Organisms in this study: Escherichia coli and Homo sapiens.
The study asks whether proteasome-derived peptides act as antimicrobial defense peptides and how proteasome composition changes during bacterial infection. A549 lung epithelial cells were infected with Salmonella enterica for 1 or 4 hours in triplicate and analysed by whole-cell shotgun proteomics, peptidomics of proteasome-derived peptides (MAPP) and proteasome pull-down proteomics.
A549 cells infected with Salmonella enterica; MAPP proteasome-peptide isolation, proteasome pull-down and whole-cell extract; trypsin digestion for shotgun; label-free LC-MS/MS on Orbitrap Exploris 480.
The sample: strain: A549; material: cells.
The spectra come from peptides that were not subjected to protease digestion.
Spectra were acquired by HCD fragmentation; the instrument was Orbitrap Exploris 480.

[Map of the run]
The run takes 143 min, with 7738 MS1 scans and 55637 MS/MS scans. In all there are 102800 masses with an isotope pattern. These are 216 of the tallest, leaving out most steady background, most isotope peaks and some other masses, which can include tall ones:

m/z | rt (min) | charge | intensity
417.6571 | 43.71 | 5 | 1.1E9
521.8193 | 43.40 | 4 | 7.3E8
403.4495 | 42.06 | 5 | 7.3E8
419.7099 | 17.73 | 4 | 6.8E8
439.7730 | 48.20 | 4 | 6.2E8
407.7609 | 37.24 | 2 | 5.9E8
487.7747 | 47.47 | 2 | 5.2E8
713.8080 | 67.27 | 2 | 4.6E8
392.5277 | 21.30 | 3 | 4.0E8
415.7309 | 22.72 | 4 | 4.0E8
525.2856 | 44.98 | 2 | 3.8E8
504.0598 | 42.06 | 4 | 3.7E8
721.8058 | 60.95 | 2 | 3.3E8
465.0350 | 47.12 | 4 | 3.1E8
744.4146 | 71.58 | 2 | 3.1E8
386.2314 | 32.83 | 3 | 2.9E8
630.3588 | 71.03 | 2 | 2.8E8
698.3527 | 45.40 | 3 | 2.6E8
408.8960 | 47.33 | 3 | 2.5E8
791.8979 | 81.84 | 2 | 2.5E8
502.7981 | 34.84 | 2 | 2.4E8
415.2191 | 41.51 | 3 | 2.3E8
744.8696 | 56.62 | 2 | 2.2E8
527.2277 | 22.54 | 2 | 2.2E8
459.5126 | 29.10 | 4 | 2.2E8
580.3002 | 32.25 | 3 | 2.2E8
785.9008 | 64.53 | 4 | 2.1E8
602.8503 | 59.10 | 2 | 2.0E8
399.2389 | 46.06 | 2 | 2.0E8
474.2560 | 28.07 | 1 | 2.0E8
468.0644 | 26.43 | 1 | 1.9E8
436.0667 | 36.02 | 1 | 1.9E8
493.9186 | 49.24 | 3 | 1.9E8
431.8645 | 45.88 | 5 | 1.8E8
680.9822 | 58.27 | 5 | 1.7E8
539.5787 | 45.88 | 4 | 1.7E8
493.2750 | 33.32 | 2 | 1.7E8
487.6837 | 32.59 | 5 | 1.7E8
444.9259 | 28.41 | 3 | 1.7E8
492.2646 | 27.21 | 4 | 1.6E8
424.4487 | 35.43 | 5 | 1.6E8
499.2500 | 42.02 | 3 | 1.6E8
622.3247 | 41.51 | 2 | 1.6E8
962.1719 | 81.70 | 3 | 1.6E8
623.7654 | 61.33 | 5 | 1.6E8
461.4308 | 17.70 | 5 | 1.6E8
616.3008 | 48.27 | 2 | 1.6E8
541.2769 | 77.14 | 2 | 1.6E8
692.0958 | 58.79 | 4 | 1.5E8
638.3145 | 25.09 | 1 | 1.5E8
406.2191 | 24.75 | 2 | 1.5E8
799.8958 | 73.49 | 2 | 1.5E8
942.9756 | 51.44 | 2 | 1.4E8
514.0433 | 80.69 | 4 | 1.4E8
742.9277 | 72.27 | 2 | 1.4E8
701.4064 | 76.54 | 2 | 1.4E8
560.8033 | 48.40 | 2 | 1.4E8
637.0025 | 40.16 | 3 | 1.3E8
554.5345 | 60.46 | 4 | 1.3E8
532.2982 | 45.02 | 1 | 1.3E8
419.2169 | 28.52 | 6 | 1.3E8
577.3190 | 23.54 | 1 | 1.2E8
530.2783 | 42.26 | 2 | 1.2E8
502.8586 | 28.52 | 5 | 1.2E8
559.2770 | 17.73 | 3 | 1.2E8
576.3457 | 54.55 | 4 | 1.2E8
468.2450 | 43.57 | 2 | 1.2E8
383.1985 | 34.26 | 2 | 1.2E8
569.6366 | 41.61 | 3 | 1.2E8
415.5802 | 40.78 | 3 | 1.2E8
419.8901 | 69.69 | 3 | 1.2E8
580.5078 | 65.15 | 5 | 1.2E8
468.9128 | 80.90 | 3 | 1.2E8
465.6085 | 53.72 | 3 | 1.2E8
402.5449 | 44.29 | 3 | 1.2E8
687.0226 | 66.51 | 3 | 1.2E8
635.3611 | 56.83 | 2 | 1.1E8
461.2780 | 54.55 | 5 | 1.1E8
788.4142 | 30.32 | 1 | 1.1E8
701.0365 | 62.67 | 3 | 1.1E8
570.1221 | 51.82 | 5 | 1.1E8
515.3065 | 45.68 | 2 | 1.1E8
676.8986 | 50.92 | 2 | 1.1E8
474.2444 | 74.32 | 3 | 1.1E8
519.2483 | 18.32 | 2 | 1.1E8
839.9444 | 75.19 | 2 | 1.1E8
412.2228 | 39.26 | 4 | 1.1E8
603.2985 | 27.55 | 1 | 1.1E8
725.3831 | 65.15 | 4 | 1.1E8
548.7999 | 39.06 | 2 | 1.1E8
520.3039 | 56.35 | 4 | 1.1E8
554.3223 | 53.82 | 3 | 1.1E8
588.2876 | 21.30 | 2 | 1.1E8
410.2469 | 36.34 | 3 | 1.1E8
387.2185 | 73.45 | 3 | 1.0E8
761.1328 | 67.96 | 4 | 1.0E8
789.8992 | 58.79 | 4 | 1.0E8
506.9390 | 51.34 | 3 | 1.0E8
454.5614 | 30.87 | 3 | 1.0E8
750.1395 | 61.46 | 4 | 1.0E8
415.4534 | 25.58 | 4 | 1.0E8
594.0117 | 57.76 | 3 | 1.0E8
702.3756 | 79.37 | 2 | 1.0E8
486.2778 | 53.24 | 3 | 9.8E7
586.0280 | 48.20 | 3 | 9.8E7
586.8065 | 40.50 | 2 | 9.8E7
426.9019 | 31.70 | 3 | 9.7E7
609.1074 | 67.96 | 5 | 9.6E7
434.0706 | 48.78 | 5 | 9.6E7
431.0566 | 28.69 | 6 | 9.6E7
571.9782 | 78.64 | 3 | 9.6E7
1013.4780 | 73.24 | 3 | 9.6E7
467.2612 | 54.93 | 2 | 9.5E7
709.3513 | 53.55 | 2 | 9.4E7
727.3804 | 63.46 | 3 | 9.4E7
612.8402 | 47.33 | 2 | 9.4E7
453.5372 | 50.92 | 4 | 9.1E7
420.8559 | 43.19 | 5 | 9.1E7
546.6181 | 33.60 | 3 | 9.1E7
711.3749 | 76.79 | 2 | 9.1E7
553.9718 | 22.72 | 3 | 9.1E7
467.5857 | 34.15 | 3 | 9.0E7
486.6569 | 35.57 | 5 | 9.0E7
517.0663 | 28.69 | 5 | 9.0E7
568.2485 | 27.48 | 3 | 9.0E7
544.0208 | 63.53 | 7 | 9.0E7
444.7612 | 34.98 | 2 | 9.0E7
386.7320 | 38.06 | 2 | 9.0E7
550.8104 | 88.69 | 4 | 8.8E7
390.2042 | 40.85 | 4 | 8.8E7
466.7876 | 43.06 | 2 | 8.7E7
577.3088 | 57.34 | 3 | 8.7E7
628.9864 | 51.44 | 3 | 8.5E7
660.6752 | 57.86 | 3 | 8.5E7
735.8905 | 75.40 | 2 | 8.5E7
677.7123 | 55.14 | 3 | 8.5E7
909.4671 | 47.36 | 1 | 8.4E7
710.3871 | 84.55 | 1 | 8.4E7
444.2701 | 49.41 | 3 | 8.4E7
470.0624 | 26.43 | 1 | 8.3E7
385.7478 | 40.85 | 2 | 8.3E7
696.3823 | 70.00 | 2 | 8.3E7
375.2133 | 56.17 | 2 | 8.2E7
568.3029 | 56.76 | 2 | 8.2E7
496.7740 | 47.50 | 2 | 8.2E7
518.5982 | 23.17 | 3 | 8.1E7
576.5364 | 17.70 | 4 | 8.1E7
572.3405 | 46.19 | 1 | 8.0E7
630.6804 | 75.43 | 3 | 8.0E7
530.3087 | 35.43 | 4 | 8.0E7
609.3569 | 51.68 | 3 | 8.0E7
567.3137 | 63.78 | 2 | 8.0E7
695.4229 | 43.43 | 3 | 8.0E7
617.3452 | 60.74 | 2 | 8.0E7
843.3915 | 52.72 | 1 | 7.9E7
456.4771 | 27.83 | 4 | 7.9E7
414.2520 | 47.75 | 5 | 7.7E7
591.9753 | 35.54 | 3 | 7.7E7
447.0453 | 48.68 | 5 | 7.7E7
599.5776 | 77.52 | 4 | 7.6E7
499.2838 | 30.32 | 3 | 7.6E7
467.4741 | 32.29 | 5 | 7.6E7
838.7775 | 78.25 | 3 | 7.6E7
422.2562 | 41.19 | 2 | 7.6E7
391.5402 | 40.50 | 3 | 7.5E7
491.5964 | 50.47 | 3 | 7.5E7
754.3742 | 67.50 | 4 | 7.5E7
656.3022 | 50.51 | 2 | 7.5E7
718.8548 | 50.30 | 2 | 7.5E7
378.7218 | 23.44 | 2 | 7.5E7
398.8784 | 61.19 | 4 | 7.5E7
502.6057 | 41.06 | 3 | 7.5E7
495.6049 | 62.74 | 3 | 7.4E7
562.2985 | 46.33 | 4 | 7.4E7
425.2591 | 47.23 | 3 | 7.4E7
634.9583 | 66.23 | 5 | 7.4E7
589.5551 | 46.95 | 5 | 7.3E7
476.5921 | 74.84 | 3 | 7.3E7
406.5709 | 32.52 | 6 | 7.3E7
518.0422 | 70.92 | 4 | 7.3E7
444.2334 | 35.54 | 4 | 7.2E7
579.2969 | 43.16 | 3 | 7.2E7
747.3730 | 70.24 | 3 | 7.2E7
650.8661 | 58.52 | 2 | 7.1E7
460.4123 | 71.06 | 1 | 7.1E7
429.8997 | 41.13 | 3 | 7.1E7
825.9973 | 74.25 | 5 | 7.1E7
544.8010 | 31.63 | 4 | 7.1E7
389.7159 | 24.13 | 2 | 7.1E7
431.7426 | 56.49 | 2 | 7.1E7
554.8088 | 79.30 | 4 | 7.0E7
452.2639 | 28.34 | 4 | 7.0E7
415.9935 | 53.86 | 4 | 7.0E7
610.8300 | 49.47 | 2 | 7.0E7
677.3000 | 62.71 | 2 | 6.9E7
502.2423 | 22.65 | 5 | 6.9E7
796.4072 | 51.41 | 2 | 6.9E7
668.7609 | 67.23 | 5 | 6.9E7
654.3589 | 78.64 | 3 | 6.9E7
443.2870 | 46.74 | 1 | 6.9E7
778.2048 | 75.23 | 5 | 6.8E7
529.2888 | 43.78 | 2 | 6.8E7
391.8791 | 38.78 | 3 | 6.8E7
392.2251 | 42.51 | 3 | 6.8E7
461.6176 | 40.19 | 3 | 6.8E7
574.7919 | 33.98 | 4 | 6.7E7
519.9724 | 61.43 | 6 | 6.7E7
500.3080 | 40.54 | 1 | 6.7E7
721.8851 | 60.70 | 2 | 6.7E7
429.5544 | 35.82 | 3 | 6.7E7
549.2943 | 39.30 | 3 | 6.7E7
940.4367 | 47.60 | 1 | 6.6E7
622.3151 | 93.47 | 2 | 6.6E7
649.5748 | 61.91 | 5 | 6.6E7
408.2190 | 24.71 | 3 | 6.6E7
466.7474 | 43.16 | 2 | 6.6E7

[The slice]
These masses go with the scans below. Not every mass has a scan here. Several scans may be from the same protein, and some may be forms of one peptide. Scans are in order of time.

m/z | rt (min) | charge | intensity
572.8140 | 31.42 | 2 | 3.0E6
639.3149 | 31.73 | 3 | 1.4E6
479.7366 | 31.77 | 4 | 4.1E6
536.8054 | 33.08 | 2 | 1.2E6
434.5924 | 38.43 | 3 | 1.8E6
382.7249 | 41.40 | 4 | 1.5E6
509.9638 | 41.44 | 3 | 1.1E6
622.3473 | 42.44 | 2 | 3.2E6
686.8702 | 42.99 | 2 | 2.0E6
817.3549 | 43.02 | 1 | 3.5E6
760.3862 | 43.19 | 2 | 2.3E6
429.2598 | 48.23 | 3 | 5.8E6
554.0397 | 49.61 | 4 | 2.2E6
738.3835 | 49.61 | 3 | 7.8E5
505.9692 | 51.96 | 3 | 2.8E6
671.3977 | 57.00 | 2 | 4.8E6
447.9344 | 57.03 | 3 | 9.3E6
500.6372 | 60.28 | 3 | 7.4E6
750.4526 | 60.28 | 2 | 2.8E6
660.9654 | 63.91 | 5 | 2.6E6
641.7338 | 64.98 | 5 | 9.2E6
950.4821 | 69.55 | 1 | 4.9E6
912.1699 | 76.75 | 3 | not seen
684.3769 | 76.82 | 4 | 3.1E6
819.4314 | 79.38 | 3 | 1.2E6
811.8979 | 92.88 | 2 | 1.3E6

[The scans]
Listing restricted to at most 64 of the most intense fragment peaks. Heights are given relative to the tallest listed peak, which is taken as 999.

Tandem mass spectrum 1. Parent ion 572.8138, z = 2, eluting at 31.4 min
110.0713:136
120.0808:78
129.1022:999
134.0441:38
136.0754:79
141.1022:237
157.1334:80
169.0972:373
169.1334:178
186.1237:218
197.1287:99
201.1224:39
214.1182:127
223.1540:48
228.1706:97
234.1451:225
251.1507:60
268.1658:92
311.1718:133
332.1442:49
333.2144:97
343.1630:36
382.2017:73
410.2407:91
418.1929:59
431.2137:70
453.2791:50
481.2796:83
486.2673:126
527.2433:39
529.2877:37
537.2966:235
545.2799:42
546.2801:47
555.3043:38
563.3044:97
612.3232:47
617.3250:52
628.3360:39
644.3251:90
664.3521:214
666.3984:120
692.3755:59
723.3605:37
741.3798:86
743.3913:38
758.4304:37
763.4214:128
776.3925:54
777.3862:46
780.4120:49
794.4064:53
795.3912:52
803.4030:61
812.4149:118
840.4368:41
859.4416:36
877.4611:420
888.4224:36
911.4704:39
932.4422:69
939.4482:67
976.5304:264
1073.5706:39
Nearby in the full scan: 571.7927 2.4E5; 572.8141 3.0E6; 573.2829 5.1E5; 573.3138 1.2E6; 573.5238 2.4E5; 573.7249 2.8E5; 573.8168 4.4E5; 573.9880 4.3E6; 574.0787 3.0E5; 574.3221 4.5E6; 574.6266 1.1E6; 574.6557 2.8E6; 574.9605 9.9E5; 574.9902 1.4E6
ID: APVNVTTEVKS (0.99)
Peak assignments: 141.1022 is a2, 169.0972 is b2, 169.1334 is internal PV-CO, 186.1237 is internal VN-CO, 197.1287 is internal PV, 201.1224 is internal VT, 214.1182 is internal VN, 228.1706 is internal VK, 234.1451 is y2, 268.1658 is b3, 311.1718 is internal PVN, 332.1442 is internal TTE, 333.2144 is y3, 410.2407 is internal PVNV, 431.2137 is internal VTTE, 453.2791 is a5, 481.2796 is b5, 537.2966 is y10^2+, 546.2801 is y5-NH3, 563.3044 is y5, 664.3521 is y6, 763.4214 is y7, 794.4064 is b8-H2O, 795.3912 is b8-NH3, 812.4149 is b8, 877.4611 is y8, 976.5304 is y9

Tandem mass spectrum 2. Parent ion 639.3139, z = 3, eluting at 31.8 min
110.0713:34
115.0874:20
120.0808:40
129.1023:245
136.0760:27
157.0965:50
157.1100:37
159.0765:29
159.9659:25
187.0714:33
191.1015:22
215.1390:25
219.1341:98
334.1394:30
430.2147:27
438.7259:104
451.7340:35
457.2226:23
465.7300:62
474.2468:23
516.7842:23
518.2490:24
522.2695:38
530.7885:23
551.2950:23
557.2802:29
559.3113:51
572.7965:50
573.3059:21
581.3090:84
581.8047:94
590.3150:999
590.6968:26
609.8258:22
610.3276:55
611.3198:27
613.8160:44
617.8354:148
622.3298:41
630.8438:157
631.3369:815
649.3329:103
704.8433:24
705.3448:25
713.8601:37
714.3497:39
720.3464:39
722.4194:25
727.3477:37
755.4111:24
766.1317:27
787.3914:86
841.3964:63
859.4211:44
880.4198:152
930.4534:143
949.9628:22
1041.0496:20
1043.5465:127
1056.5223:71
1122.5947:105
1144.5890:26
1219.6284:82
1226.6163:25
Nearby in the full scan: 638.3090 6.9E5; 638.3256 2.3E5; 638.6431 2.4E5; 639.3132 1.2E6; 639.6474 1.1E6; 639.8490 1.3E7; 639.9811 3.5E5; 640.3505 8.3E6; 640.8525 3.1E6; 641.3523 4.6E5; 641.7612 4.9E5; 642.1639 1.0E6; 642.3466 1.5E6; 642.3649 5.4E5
ID: GVGEFEAGISKNGQTREH (0.90)
Peak assignments: 110.0713 is imm(H), 120.0808 is imm(F), 129.1023 is a2, 157.0965 is b2, 334.1394 is internal GEF, 613.8160 is y11^2+, 649.3329 is y12^2+, 704.8433 is y13-H2O^2+, 705.3448 is y13-NH3^2+, 713.8601 is y13^2+, 727.3477 is y6, 787.3914 is y14^2+, 841.3964 is y7, 880.4198 is y16^2+, 1056.5223 is y9, 1226.6163 is y11
Further peaks fit a co-eluting peptide: RGSQQYRALTV (2+), giving 219.1341 is y2, 557.2802 is b5, 720.3464 is b6, 722.4194 is y6, 1122.5947 is y10

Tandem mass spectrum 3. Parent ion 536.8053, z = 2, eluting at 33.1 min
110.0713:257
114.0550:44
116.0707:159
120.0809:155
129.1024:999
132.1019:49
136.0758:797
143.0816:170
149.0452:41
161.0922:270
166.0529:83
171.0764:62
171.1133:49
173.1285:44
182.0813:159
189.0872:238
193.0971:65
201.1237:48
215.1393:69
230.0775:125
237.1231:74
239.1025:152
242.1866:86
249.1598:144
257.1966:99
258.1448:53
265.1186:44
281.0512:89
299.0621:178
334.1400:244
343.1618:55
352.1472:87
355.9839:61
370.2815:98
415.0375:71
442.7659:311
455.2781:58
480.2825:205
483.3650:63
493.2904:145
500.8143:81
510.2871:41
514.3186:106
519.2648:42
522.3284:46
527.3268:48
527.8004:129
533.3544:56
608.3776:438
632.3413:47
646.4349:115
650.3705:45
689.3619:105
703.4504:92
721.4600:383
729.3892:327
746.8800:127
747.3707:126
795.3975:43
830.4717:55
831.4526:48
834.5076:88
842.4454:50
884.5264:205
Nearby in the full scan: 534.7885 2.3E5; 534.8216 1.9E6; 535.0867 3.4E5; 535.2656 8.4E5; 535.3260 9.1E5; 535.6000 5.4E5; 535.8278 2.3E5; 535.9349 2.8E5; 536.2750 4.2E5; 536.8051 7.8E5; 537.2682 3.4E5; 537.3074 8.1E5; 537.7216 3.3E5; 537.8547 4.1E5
ID: STYIKKIGY (0.99)
Peak assignments: 136.0758 is imm(Y), 161.0922 is a2, 171.0764 is b2-H2O, 171.1133 is internal IG, 182.0813 is y1, 189.0872 is b2, 237.1231 is internal TY-CO, 239.1025 is y2, 242.1866 is internal IK, 257.1966 is internal KK, 265.1186 is internal TY, 334.1400 is b3-H2O, 352.1472 is b3, 370.2815 is internal IKK, 442.7659 is y7^2+, 480.2825 is y4, 483.3650 is internal IKKI, 493.2904 is y8^2+, 527.8004 is precursor-H2O^2+, 608.3776 is y5, 721.4600 is y6, 834.5076 is b7, 884.5264 is y7

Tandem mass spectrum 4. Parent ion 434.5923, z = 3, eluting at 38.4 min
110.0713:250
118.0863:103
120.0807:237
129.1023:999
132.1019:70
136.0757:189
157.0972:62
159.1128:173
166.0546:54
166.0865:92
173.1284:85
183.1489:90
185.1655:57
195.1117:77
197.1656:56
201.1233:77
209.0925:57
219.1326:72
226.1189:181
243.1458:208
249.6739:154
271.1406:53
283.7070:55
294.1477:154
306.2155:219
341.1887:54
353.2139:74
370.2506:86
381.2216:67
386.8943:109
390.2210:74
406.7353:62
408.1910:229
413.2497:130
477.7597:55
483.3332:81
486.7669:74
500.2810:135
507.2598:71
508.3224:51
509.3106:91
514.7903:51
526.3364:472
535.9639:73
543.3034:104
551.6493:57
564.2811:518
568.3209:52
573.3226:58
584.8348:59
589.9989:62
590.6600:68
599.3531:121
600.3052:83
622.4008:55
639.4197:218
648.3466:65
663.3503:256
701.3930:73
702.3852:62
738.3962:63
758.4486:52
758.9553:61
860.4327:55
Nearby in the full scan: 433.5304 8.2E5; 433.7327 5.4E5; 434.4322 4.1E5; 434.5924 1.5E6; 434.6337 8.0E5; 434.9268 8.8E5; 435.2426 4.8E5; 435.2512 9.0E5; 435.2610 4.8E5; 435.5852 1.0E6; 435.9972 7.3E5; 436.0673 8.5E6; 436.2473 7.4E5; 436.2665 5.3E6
ID: GVKQLIVGVNKM(ox) (0.99)
Peak assignments: 129.1023 is a2, 157.0972 is b2, 166.0546 is y1, 243.1458 is internal NK, 271.1406 is internal GVN, 294.1477 is y2, 408.1910 is y3, 413.2497 is b4, 500.2810 is y5-CH4SO, 507.2598 is y4, 508.3224 is b5-H2O, 509.3106 is b5-NH3, 526.3364 is b5, 564.2811 is y5, 599.3531 is y6-CH4SO, 639.4197 is b6, 663.3503 is y6

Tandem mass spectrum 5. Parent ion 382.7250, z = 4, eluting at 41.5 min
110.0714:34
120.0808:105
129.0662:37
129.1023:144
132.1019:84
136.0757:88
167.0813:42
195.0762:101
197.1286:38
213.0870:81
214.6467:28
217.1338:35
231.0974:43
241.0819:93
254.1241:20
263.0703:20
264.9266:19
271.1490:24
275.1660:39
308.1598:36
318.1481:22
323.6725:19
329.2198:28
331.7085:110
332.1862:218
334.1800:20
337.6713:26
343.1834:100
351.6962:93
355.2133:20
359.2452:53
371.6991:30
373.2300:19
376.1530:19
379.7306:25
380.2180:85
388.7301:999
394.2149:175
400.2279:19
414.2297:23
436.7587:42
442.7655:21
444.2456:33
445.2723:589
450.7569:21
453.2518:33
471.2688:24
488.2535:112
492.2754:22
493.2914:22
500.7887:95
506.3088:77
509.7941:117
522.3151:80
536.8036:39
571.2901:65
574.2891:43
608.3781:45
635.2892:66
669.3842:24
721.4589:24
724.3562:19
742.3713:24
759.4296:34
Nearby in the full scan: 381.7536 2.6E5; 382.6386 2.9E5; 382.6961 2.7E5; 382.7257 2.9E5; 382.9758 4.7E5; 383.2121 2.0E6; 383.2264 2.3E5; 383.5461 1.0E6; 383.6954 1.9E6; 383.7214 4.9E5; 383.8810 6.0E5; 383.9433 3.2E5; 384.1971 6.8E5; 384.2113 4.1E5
Against scan 3, this peptide measures about 455.27 Da heavier. Recurring here: that scan's y5, y6, y7^2+ and y8^2+.
ID: VKEVSTYIKKIGY (0.90)
Peak assignments: 136.0757 is imm(Y), 329.2198 is a3, 442.7655 is y7^2+, 493.2914 is y8^2+, 536.8036 is y9^2+, 608.3781 is y5, 721.4589 is y6

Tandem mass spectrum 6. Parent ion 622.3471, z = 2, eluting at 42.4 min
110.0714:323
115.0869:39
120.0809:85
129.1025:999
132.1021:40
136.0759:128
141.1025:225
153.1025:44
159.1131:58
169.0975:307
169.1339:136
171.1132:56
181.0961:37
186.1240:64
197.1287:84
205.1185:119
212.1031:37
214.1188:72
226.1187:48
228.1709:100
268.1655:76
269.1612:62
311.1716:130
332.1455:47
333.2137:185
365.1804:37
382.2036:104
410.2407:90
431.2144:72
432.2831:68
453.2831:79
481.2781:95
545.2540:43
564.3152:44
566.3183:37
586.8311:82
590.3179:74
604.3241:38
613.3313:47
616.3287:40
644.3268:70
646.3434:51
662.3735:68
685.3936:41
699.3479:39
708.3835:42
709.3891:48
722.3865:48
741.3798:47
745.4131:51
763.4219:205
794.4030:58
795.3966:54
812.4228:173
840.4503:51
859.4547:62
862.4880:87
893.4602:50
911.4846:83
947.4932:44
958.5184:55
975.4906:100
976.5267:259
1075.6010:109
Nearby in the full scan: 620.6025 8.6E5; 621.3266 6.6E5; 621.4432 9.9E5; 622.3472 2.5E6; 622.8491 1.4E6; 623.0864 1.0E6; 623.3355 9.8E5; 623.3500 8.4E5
Relative to scan 1, this peptide measures about 99.07 Da heavier. The peaks in common include scan 1's b2, b3, b5 and b8. Shifted by that mass: scan 1's y2 to 333.2137 (y3 here), y3 to 432.2831 (y4 here), y5 to 662.3735 (y6 here), y6 to 763.4219 (y7 here), y7 to 862.4880 (y8 here).
ID: APVNVTTEVKSV (0.99)
Peak assignments: 141.1025 is a2, 169.0975 is b2, 169.1339 is internal PV-CO, 186.1240 is internal VN-CO, 197.1287 is internal PV, 205.1185 is y2, 214.1188 is internal VN, 228.1709 is internal VK, 268.1655 is b3, 311.1716 is internal PVN, 332.1455 is internal TTE, 333.2137 is y3, 365.1804 is b4-NH3, 410.2407 is internal PVNV, 431.2144 is internal VTTE, 432.2831 is y4, 453.2831 is a5, 481.2781 is b5, 564.3152 is b6-H2O, 586.8311 is y11^2+, 662.3735 is y6, 745.4131 is y7-H2O, 763.4219 is y7, 794.4030 is b8-H2O, 795.3966 is b8-NH3, 812.4228 is b8, 862.4880 is y8, 911.4846 is b9, 958.5184 is y9-H2O, 976.5267 is y9, 1075.6010 is y10

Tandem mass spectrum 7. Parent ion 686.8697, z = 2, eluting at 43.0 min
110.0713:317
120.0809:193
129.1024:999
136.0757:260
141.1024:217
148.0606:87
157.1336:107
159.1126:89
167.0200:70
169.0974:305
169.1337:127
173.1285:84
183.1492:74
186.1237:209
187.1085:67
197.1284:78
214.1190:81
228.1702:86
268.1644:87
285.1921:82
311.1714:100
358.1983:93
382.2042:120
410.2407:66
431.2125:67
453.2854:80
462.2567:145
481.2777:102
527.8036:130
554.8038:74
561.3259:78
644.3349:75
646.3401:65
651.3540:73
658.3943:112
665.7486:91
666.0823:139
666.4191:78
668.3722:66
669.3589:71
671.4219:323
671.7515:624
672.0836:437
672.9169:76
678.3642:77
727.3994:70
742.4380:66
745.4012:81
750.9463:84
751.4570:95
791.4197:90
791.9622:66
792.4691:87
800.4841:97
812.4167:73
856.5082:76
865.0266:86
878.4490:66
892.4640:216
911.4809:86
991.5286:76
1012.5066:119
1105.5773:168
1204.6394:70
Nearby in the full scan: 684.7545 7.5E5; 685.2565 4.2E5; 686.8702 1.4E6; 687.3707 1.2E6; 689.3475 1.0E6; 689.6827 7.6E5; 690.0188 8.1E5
Against scan 6, this peptide measures about 129.05 Da heavier. The peaks in common include that scan's b2, b3, b5, b8 and b9. Moved by the same mass: that scan's y3 to 462.2567 (y4 here), y4 to 561.3259 (y5 here), y6 to 791.4197 (y7 here), y7 to 892.4640 (y8 here), y8 to 991.5286 (y9 here).
ID: APVNVTTEVKSVE (0.99)
Peak assignments: 141.1024 is a2, 148.0606 is y1, 169.0974 is b2, 268.1644 is b3, 311.1714 is internal PVN, 382.2042 is b4, 410.2407 is internal PVNV, 431.2125 is internal VTTE, 453.2854 is a5, 462.2567 is y4, 481.2777 is b5, 554.8038 is b11-H2O^2+, 561.3259 is y5, 651.3540 is y12^2+, 678.3642 is precursor-NH3^2+, 791.4197 is y7, 812.4167 is b8, 892.4640 is y8, 911.4809 is b9, 991.5286 is y9, 1105.5773 is y10, 1204.6394 is y11

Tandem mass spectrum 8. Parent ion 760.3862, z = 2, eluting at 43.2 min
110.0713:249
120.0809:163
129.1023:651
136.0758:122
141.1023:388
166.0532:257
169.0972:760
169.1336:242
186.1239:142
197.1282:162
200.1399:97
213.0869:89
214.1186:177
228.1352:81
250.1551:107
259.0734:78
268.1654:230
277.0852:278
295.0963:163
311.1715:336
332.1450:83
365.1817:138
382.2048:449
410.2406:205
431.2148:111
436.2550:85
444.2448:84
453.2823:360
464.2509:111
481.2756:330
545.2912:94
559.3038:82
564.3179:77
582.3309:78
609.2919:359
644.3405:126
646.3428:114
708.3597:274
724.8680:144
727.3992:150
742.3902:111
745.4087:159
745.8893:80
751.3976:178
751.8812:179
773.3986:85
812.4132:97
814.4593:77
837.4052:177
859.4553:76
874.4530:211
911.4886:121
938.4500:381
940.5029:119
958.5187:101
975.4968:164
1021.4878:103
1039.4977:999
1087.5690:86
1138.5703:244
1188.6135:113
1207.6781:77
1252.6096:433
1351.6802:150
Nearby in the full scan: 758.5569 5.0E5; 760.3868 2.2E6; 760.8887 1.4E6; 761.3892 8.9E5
Compared with scan 7, this peptide measures about 147.03 Da heavier. The peaks in common include scan 7's b2, b3, b4, b5, b8 and b9. Shifted by that mass: scan 7's y1 to 295.0963 (y2 here), y4 to 609.2919 (y5 here), y5 to 708.3597 (y6 here), y7 to 938.4500 (y8 here), y8 to 1039.4977 (y9 here).
ID: APVNVTTEVKSVEM(ox) (0.99)
Peak assignments: 141.1023 is a2, 166.0532 is y1, 169.0972 is b2, 169.1336 is internal PV-CO, 186.1239 is internal VN-CO, 197.1282 is internal PV, 214.1186 is internal VN, 250.1551 is b3-H2O, 268.1654 is b3, 277.0852 is y2-H2O, 295.0963 is y2, 311.1715 is internal PVN, 332.1450 is internal TTE, 365.1817 is b4-NH3, 382.2048 is b4, 410.2406 is internal PVNV, 431.2148 is internal VTTE, 444.2448 is internal EVKS, 453.2823 is a5, 464.2509 is b5-NH3, 481.2756 is b5, 545.2912 is y5-CH4SO, 564.3179 is b6-H2O, 582.3309 is b6, 609.2919 is y5, 708.3597 is y6, 724.8680 is y13^2+, 751.8812 is precursor-NH3^2+, 773.3986 is y7-CH4SO, 812.4132 is b8, 837.4052 is y7, 874.4530 is y8-CH4SO, 911.4886 is b9, 938.4500 is y8, 975.4968 is y9-CH4SO, 1021.4878 is y9-H2O, 1039.4977 is y9, 1138.5703 is y10, 1188.6135 is y11-CH4SO, 1207.6781 is b12-H2O, 1252.6096 is y11, 1351.6802 is y12

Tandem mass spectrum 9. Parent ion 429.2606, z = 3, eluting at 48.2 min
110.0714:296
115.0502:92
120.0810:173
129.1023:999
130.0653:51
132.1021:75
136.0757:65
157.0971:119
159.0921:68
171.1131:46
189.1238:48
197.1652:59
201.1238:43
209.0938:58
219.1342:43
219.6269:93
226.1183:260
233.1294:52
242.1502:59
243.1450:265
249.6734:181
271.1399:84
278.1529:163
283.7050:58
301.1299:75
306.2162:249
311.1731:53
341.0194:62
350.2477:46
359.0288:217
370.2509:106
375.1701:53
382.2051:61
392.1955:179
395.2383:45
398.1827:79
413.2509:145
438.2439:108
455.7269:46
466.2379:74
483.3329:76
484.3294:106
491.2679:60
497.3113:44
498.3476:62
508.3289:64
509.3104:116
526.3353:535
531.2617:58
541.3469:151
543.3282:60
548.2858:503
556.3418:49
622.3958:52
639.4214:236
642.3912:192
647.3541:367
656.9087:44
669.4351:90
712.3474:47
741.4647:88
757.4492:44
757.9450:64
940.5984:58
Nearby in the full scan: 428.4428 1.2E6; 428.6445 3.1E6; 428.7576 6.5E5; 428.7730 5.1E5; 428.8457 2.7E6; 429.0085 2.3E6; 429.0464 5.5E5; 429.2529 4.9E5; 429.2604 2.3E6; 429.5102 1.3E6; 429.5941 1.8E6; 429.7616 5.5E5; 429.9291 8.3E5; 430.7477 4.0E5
Against scan 4, the neutral mass is about 16.00 Da lighter. Shared peaks include scan 4's b2, b4, b5 and b6. Shifted by that mass: that scan's y2 to 278.1529, y3 to 392.1955, y4 to 491.2679, y5 to 548.2858, y6 to 647.3541.
ID: GVKQLIVGVNKM (0.99)
Peak assignments: 129.1023 is a2, 157.0971 is b2, 242.1502 is internal QL, 243.1450 is internal NK, 271.1399 is internal GVN, 278.1529 is y2, 375.1701 is y3-NH3, 392.1955 is y3, 395.2383 is b4-H2O, 413.2509 is b4, 491.2679 is y4, 508.3289 is b5-H2O, 509.3104 is b5-NH3, 526.3353 is b5, 531.2617 is y5-NH3, 548.2858 is y5, 622.3958 is b6-NH3, 639.4214 is b6, 647.3541 is y6
Further peaks fit a co-eluting peptide: GGPYHIGGSPFKAKVTGPRLV (5+), giving 115.0502 is b2, 541.3469 is y5, 642.3912 is y6, 741.4647 is y7, 940.5984 is y9

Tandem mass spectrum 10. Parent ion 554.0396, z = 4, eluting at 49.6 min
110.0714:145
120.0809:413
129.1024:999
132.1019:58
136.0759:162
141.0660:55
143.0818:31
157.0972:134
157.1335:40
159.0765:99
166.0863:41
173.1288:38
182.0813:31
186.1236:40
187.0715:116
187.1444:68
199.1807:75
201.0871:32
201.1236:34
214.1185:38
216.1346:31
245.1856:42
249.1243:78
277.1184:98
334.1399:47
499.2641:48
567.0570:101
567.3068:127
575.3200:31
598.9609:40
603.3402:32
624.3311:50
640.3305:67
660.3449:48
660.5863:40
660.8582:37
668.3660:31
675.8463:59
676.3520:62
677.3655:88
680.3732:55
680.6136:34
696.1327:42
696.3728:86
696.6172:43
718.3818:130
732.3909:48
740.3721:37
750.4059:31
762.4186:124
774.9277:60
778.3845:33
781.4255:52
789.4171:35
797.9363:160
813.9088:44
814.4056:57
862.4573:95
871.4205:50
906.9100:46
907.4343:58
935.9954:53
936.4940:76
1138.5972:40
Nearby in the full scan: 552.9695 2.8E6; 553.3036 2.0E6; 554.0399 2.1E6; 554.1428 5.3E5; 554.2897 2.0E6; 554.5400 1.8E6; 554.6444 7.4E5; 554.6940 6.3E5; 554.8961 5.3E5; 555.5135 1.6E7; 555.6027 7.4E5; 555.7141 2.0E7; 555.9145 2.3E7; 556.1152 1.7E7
Relative to scan 2, this peptide measures about 297.21 Da heavier. Recurring here: that scan's b2. Shifted by that mass, divided by the ion's charge: scan 2's y7 to 1138.5972 (y10 here), y11^2+ to 762.4186 (y14^2+ here), y12^2+ to 797.9363 (y15^2+ here), y13^2+ to 862.4573 (y16^2+ here), y14^2+ to 935.9954 (y17^2+ here).
ID: GVGEFEAGISKNGQTREHALL (0.99)
Peak assignments: 110.0714 is imm(H), 120.0809 is imm(F), 129.1024 is a2, 132.1019 is y1, 157.0972 is b2, 159.0765 is internal GE-CO, 173.1288 is internal IS-CO, 186.1236 is a3, 187.0715 is internal GE, 201.0871 is internal EA, 201.1236 is internal IS, 214.1185 is b3, 216.1346 is internal SK, 245.1856 is y2, 249.1243 is internal EF-CO, 277.1184 is internal EF, 334.1399 is internal GEF, 624.3311 is y17^3+, 668.3660 is y12-H2O^2+, 677.3655 is y12^2+, 762.4186 is y14^2+, 789.4171 is y15-NH3^2+, 797.9363 is y15^2+, 862.4573 is y16^2+, 935.9954 is y17^2+, 936.4940 is y17^2+ 13C, 1138.5972 is y10

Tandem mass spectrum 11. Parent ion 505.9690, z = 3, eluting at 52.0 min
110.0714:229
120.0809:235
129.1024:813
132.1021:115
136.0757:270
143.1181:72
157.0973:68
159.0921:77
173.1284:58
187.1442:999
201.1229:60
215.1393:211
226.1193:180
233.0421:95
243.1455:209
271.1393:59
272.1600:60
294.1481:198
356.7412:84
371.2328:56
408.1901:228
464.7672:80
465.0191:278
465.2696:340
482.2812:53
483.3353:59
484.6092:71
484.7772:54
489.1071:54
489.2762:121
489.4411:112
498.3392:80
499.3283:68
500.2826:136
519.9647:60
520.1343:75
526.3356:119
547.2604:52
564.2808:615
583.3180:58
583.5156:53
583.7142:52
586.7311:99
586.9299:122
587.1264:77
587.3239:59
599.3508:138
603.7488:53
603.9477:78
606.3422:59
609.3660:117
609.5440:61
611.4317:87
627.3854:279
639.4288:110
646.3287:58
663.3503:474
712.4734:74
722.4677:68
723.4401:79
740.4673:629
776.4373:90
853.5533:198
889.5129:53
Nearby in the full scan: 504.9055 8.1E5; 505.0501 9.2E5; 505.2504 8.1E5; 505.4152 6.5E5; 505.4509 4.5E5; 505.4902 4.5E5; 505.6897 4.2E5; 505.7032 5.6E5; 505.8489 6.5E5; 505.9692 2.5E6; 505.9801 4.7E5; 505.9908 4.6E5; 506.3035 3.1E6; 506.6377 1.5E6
Relative to scan 4, the neutral mass is about 214.13 Da heavier. Shared peaks include scan 4's y2, y3, y5 and y6. Shifted by that mass: scan 4's b2 to 371.2328 (b4 here), b4 to 627.3854 (b6 here), b5 to 740.4673 (b7 here), b6 to 853.5533 (b8 here).
ID: TLGVKQLIVGVNKM(ox) (0.99)
Peak assignments: 129.1024 is internal GV-CO, 157.0973 is internal GV, 187.1442 is a2, 215.1393 is b2, 243.1455 is internal NK, 271.1393 is internal GVN, 272.1600 is b3, 294.1481 is y2, 371.2328 is b4, 408.1901 is y3, 499.3283 is b5, 500.2826 is y5-CH4SO, 547.2604 is y5-NH3, 564.2808 is y5, 599.3508 is y6-CH4SO, 609.3660 is b6-H2O, 627.3854 is b6, 646.3287 is y6-NH3, 663.3503 is y6, 712.4734 is a7, 722.4677 is b7-H2O, 723.4401 is b7-NH3, 740.4673 is b7, 776.4373 is y7, 853.5533 is b8, 889.5129 is y8

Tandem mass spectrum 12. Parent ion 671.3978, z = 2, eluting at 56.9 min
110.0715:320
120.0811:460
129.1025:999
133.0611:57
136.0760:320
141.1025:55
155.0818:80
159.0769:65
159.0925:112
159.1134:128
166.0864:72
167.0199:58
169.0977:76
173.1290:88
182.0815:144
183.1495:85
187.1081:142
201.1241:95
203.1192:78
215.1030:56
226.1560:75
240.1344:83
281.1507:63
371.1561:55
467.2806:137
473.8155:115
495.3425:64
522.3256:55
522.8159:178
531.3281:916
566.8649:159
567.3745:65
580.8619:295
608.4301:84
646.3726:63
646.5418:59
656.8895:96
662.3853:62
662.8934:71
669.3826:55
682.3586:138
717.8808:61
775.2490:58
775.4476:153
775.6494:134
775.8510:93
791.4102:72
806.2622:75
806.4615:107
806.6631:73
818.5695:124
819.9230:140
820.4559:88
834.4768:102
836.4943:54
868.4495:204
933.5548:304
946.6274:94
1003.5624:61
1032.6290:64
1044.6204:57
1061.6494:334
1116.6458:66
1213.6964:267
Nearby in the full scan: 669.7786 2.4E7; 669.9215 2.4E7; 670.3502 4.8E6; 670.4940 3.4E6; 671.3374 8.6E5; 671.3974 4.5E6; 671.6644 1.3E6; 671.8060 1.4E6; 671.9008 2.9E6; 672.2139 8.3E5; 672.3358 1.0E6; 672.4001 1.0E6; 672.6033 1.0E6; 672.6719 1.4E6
ID: KPLRLPLQDVY (0.99)
Peak assignments: 136.0760 is imm(Y), 182.0815 is y1, 226.1560 is b2, 281.1507 is y2, 473.8155 is b8^2+, 495.3425 is b4, 522.3256 is b9-H2O^2+, 522.8159 is b9-NH3^2+, 531.3281 is b9^2+, 580.8619 is b10^2+, 608.4301 is b5, 662.8934 is precursor-NH3^2+, 818.5695 is b7, 946.6274 is b8, 1003.5624 is y8, 1044.6204 is b9-NH3, 1061.6494 is b9, 1116.6458 is y9, 1213.6964 is y10

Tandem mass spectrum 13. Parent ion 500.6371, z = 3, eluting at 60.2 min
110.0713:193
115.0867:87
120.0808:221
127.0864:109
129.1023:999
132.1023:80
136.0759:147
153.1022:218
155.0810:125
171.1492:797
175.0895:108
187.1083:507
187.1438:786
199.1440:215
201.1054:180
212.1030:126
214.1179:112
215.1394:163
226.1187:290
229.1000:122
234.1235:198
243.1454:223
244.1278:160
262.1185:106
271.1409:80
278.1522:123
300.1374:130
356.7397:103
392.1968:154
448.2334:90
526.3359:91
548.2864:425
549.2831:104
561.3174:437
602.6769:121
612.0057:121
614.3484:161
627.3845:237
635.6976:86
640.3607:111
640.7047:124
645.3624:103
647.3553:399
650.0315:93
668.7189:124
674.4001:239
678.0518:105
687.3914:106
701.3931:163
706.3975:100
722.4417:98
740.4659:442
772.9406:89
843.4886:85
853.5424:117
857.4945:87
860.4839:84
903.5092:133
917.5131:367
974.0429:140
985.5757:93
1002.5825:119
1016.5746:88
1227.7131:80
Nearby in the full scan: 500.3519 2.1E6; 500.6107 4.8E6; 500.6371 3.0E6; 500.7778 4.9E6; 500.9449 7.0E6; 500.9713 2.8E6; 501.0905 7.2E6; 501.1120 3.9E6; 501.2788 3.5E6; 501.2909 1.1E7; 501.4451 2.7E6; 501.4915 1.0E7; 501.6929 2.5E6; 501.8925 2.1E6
Relative to scan 11, this peptide measures about 16.00 Da lighter. Recurring here: scan 11's b2, b6 and b7. Shifted by that mass: scan 11's y2 to 278.1522, y3 to 392.1968, y5 to 548.2864, y6 to 647.3553.
ID: TLGVKQLIVGVNKM (0.99)
Peak assignments: 187.1438 is a2, 215.1394 is b2, 271.1409 is internal GVN, 278.1522 is y2, 392.1968 is y3, 548.2864 is y5, 627.3845 is b6, 647.3553 is y6, 740.4659 is b7

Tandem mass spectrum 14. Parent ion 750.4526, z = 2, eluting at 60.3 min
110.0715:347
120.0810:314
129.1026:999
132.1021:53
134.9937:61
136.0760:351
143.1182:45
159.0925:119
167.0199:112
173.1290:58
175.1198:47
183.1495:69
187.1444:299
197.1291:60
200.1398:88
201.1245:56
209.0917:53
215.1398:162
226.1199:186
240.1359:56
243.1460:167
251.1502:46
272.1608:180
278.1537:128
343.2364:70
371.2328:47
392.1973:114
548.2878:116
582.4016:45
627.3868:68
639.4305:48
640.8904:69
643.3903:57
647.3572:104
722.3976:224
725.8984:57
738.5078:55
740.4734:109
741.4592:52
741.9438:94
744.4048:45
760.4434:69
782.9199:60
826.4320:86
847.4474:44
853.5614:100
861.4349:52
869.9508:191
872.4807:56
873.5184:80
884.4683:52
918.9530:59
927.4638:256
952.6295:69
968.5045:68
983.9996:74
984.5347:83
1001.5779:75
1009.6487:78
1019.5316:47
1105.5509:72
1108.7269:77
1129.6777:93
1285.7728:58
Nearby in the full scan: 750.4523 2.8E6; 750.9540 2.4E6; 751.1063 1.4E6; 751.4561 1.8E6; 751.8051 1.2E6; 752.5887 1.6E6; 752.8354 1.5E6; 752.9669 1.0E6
Same neutral mass as scan 13, at another charge and at about the same time. Recurring here: that scan's b2, b6, b7, y2, y3, y5 and y6.
ID: TLGVKQLIVGVNKM (0.99)
Peak assignments: 187.1444 is a2, 197.1291 is b2-H2O, 215.1398 is b2, 272.1608 is b3, 278.1537 is y2, 343.2364 is a4, 371.2328 is b4, 392.1973 is y3, 548.2878 is y5, 627.3868 is b6, 643.3903 is y12^2+, 647.3572 is y6, 740.4734 is b7, 741.4592 is precursor-H2O^2+, 741.9438 is precursor-NH3^2+, 760.4434 is y7, 853.5614 is b8, 873.5184 is y8, 952.6295 is b9, 1001.5779 is y9, 1009.6487 is b10, 1108.7269 is b11, 1129.6777 is y10, 1285.7728 is y12

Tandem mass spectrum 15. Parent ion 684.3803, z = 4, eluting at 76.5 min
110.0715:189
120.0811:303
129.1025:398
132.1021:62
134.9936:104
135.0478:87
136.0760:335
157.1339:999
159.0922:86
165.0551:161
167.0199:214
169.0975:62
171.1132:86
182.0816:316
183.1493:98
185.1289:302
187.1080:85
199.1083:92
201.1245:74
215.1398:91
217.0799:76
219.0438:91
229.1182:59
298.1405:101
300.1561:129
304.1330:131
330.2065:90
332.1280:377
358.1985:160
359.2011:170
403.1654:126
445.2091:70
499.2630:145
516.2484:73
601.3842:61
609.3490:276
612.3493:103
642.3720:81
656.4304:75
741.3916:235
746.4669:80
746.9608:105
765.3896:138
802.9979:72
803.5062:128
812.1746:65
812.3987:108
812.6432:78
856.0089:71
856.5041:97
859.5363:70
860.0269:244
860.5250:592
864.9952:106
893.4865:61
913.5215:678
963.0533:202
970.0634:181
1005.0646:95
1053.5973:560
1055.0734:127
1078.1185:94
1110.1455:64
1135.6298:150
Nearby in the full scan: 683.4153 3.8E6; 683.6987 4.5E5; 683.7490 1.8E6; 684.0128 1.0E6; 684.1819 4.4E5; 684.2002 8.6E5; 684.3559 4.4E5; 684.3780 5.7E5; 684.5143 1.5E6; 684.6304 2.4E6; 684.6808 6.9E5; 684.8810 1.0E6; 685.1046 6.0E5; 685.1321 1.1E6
ID: ALDCILPPTRPTDKPLRLPLQDVY (0.90)
Peak assignments: 136.0760 is imm(Y), 157.1339 is a2, 182.0816 is y1, 185.1289 is b2, 300.1561 is b3, 332.1280 is internal LDC, 403.1654 is b4, 445.2091 is internal LDCI, 516.2484 is b5, 1005.0646 is y17^2+, 1053.5973 is y18^2+

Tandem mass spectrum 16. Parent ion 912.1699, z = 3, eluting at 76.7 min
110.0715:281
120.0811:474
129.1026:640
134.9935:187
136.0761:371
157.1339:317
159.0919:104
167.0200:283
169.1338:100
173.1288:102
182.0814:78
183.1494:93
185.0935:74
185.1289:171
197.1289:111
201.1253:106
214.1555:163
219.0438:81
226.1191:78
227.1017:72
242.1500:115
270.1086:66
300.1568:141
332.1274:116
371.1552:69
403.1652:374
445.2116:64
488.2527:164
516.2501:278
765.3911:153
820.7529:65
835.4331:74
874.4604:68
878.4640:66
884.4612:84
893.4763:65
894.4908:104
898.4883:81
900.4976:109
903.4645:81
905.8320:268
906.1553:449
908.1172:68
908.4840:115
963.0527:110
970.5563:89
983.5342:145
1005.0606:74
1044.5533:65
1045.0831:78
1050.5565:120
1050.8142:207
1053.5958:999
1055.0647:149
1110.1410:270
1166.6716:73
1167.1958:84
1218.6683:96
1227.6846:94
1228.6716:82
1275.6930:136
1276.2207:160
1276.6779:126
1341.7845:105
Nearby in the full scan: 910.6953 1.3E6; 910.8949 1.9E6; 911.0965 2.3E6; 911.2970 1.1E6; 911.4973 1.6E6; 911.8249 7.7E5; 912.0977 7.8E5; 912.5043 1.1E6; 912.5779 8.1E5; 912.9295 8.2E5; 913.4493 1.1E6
The same neutral mass as scan 15, in a different charge state and at about the same time. Recurring here: that scan's b2, b3, b4, b5, y1, y17^2+ and y18^2+.
ID: ALDCILPPTRPTDKPLRLPLQDVY (0.90)
Peak assignments: 136.0761 is imm(Y), 157.1339 is a2, 182.0814 is y1, 185.1289 is b2, 300.1568 is b3, 332.1274 is internal LDC, 403.1652 is b4, 445.2116 is internal LDCI, 488.2527 is a5, 516.2501 is b5, 1005.0606 is y17^2+, 1045.0831 is y18-NH3^2+, 1053.5958 is y18^2+, 1110.1410 is y19^2+, 1166.6716 is y20^2+, 1218.6683 is b22-H2O^2+, 1227.6846 is b22^2+, 1275.6930 is y22^2+, 1341.7845 is y11

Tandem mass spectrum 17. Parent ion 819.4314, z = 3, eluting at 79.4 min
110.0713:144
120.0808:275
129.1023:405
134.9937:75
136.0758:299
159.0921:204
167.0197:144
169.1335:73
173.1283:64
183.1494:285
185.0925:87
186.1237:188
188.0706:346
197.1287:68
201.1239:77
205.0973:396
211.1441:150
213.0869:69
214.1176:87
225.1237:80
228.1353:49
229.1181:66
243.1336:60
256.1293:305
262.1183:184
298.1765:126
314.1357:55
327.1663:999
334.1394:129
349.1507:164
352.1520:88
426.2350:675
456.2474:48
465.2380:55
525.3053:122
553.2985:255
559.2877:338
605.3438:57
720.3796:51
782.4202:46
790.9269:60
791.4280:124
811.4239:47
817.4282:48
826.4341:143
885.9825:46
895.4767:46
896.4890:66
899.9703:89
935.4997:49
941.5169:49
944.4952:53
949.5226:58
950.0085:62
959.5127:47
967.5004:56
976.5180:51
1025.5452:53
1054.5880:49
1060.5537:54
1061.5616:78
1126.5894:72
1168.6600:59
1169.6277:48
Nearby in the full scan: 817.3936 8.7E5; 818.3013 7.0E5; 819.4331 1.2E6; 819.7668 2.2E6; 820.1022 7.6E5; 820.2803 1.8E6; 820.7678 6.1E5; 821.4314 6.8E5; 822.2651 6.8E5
ID: STYIKKIGYNPDTVAFVPISGW (0.90)
Peak assignments: 120.0808 is imm(F), 136.0758 is imm(Y), 159.0921 is imm(W), 205.0973 is y1, 262.1183 is y2, 298.1765 is internal PIS, 314.1357 is internal PDT, 334.1394 is b3-H2O, 349.1507 is y3, 352.1520 is b3, 465.2380 is b4, 559.2877 is y5, 782.4202 is b14-NH3^2+, 790.9269 is b14^2+, 817.4282 is b15-H2O^2+, 826.4341 is b15^2+, 899.9703 is b16^2+, 949.5226 is b17^2+, 1054.5880 is b9, 1126.5894 is b21^2+

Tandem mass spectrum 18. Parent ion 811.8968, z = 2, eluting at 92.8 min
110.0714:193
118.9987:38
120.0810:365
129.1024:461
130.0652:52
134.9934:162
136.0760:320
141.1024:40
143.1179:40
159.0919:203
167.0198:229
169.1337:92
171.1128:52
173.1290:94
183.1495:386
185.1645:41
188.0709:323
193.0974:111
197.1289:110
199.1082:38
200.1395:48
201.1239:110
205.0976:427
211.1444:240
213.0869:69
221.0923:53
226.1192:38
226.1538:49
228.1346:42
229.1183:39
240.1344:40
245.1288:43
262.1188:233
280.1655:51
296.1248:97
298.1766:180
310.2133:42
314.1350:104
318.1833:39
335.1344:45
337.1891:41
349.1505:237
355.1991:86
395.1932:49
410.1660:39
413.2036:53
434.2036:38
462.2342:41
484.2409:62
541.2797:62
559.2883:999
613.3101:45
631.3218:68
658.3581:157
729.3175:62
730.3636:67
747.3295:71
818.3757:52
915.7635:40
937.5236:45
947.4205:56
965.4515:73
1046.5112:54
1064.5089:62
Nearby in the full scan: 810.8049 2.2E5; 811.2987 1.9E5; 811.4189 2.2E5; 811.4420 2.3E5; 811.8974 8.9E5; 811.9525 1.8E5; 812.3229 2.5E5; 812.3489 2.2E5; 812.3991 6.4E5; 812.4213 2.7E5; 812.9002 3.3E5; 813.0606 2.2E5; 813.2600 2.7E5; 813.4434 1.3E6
Against scan 17, the neutral mass is about 833.49 Da lighter. The peaks in common include scan 17's y1, y2, y3 and y5. Moved by the same mass: that scan's b9 to 221.0923 (b2 here).
ID: GYNPDTVAFVPISGW (0.99)
Peak assignments: 120.0810 is imm(F), 136.0760 is imm(Y), 143.1179 is internal VA-CO, 159.0919 is imm(W), 169.1337 is internal VP-CO, 171.1128 is internal VA, 173.1290 is internal TV-CO, 183.1495 is internal PI-CO, 193.0974 is a2, 197.1289 is internal VP, 201.1239 is internal TV, 205.0976 is y1, 211.1444 is internal PI, 213.0869 is internal PD, 221.0923 is b2, 262.1188 is y2, 280.1655 is internal PIS-H2O, 296.1248 is internal PDT-H2O, 298.1766 is internal PIS, 310.2133 is internal VPI, 314.1350 is internal PDT, 318.1833 is internal VAF, 335.1344 is b3, 349.1505 is y3, 355.1991 is internal PISG, 413.2036 is internal PDTV, 462.2342 is y4, 484.2409 is internal PDTVA, 541.2797 is y5-H2O, 559.2883 is y5, 658.3581 is y6, 729.3175 is b7-H2O, 747.3295 is b7, 818.3757 is b8, 947.4205 is b9-H2O, 965.4515 is b9, 1064.5089 is b10

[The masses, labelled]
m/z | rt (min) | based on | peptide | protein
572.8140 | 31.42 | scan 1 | APVNVTTEVKS | EEF1A1 (or a close relative)
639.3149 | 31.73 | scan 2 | GVGEFEAGISKNGQTREH | EEF1A1 (or a close relative)
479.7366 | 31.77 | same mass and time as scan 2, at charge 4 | GVGEFEAGISKNGQTREH | EEF1A1 (or a close relative)
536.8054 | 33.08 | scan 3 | STYIKKIGY | EEF1A1 (or a close relative)
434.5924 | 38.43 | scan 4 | GVKQLIVGVNKM(ox) | EEF1A1 (or a close relative)
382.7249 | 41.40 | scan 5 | VKEVSTYIKKIGY | EEF1A1 (or a close relative)
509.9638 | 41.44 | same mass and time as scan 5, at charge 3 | VKEVSTYIKKIGY | EEF1A1 (or a close relative)
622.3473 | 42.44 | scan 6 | APVNVTTEVKSV | EEF1A1 (or a close relative)
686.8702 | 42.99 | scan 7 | APVNVTTEVKSVE | EEF1A1 (or a close relative)
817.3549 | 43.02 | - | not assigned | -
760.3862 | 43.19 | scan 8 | APVNVTTEVKSVEM(ox) | EEF1A1 (or a close relative)
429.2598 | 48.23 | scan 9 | GVKQLIVGVNKM | EEF1A1 (or a close relative)
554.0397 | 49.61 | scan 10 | GVGEFEAGISKNGQTREHALL | EEF1A1 (or a close relative)
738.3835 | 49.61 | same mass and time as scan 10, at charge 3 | GVGEFEAGISKNGQTREHALL | EEF1A1 (or a close relative)
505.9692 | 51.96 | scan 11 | TLGVKQLIVGVNKM(ox) | EEF1A1 (or a close relative)
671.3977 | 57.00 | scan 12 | KPLRLPLQDVY | EEF1A1 (or a close relative)
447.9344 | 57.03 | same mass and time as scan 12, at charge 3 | KPLRLPLQDVY | EEF1A1 (or a close relative)
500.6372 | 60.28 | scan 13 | TLGVKQLIVGVNKM | EEF1A1 (or a close relative)
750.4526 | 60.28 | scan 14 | TLGVKQLIVGVNKM | EEF1A1 (or a close relative)
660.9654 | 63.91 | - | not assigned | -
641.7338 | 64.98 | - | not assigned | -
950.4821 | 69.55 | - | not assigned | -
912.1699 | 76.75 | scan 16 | ALDCILPPTRPTDKPLRLPLQDVY | EEF1A1 (or a close relative)
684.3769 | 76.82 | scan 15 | ALDCILPPTRPTDKPLRLPLQDVY | EEF1A1 (or a close relative)
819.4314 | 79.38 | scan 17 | STYIKKIGYNPDTVAFVPISGW | EEF1A1 (or a close relative)
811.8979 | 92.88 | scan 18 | GYNPDTVAFVPISGW | EEF1A1 (or a close relative)

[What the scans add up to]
- Scans 1, 2, 3, 4, 5, 6, 7, 8, 9, 10, 11, 12, 13, 14, 15, 16, 17 and 18: 14 peptides of Elongation factor 1-alpha 1 (EEF1A1, P68104). These scans cover residues 119-139, 142-155, 171-196, 231-254 and 281-294 of its 462 residues. Each could also come from a close relative.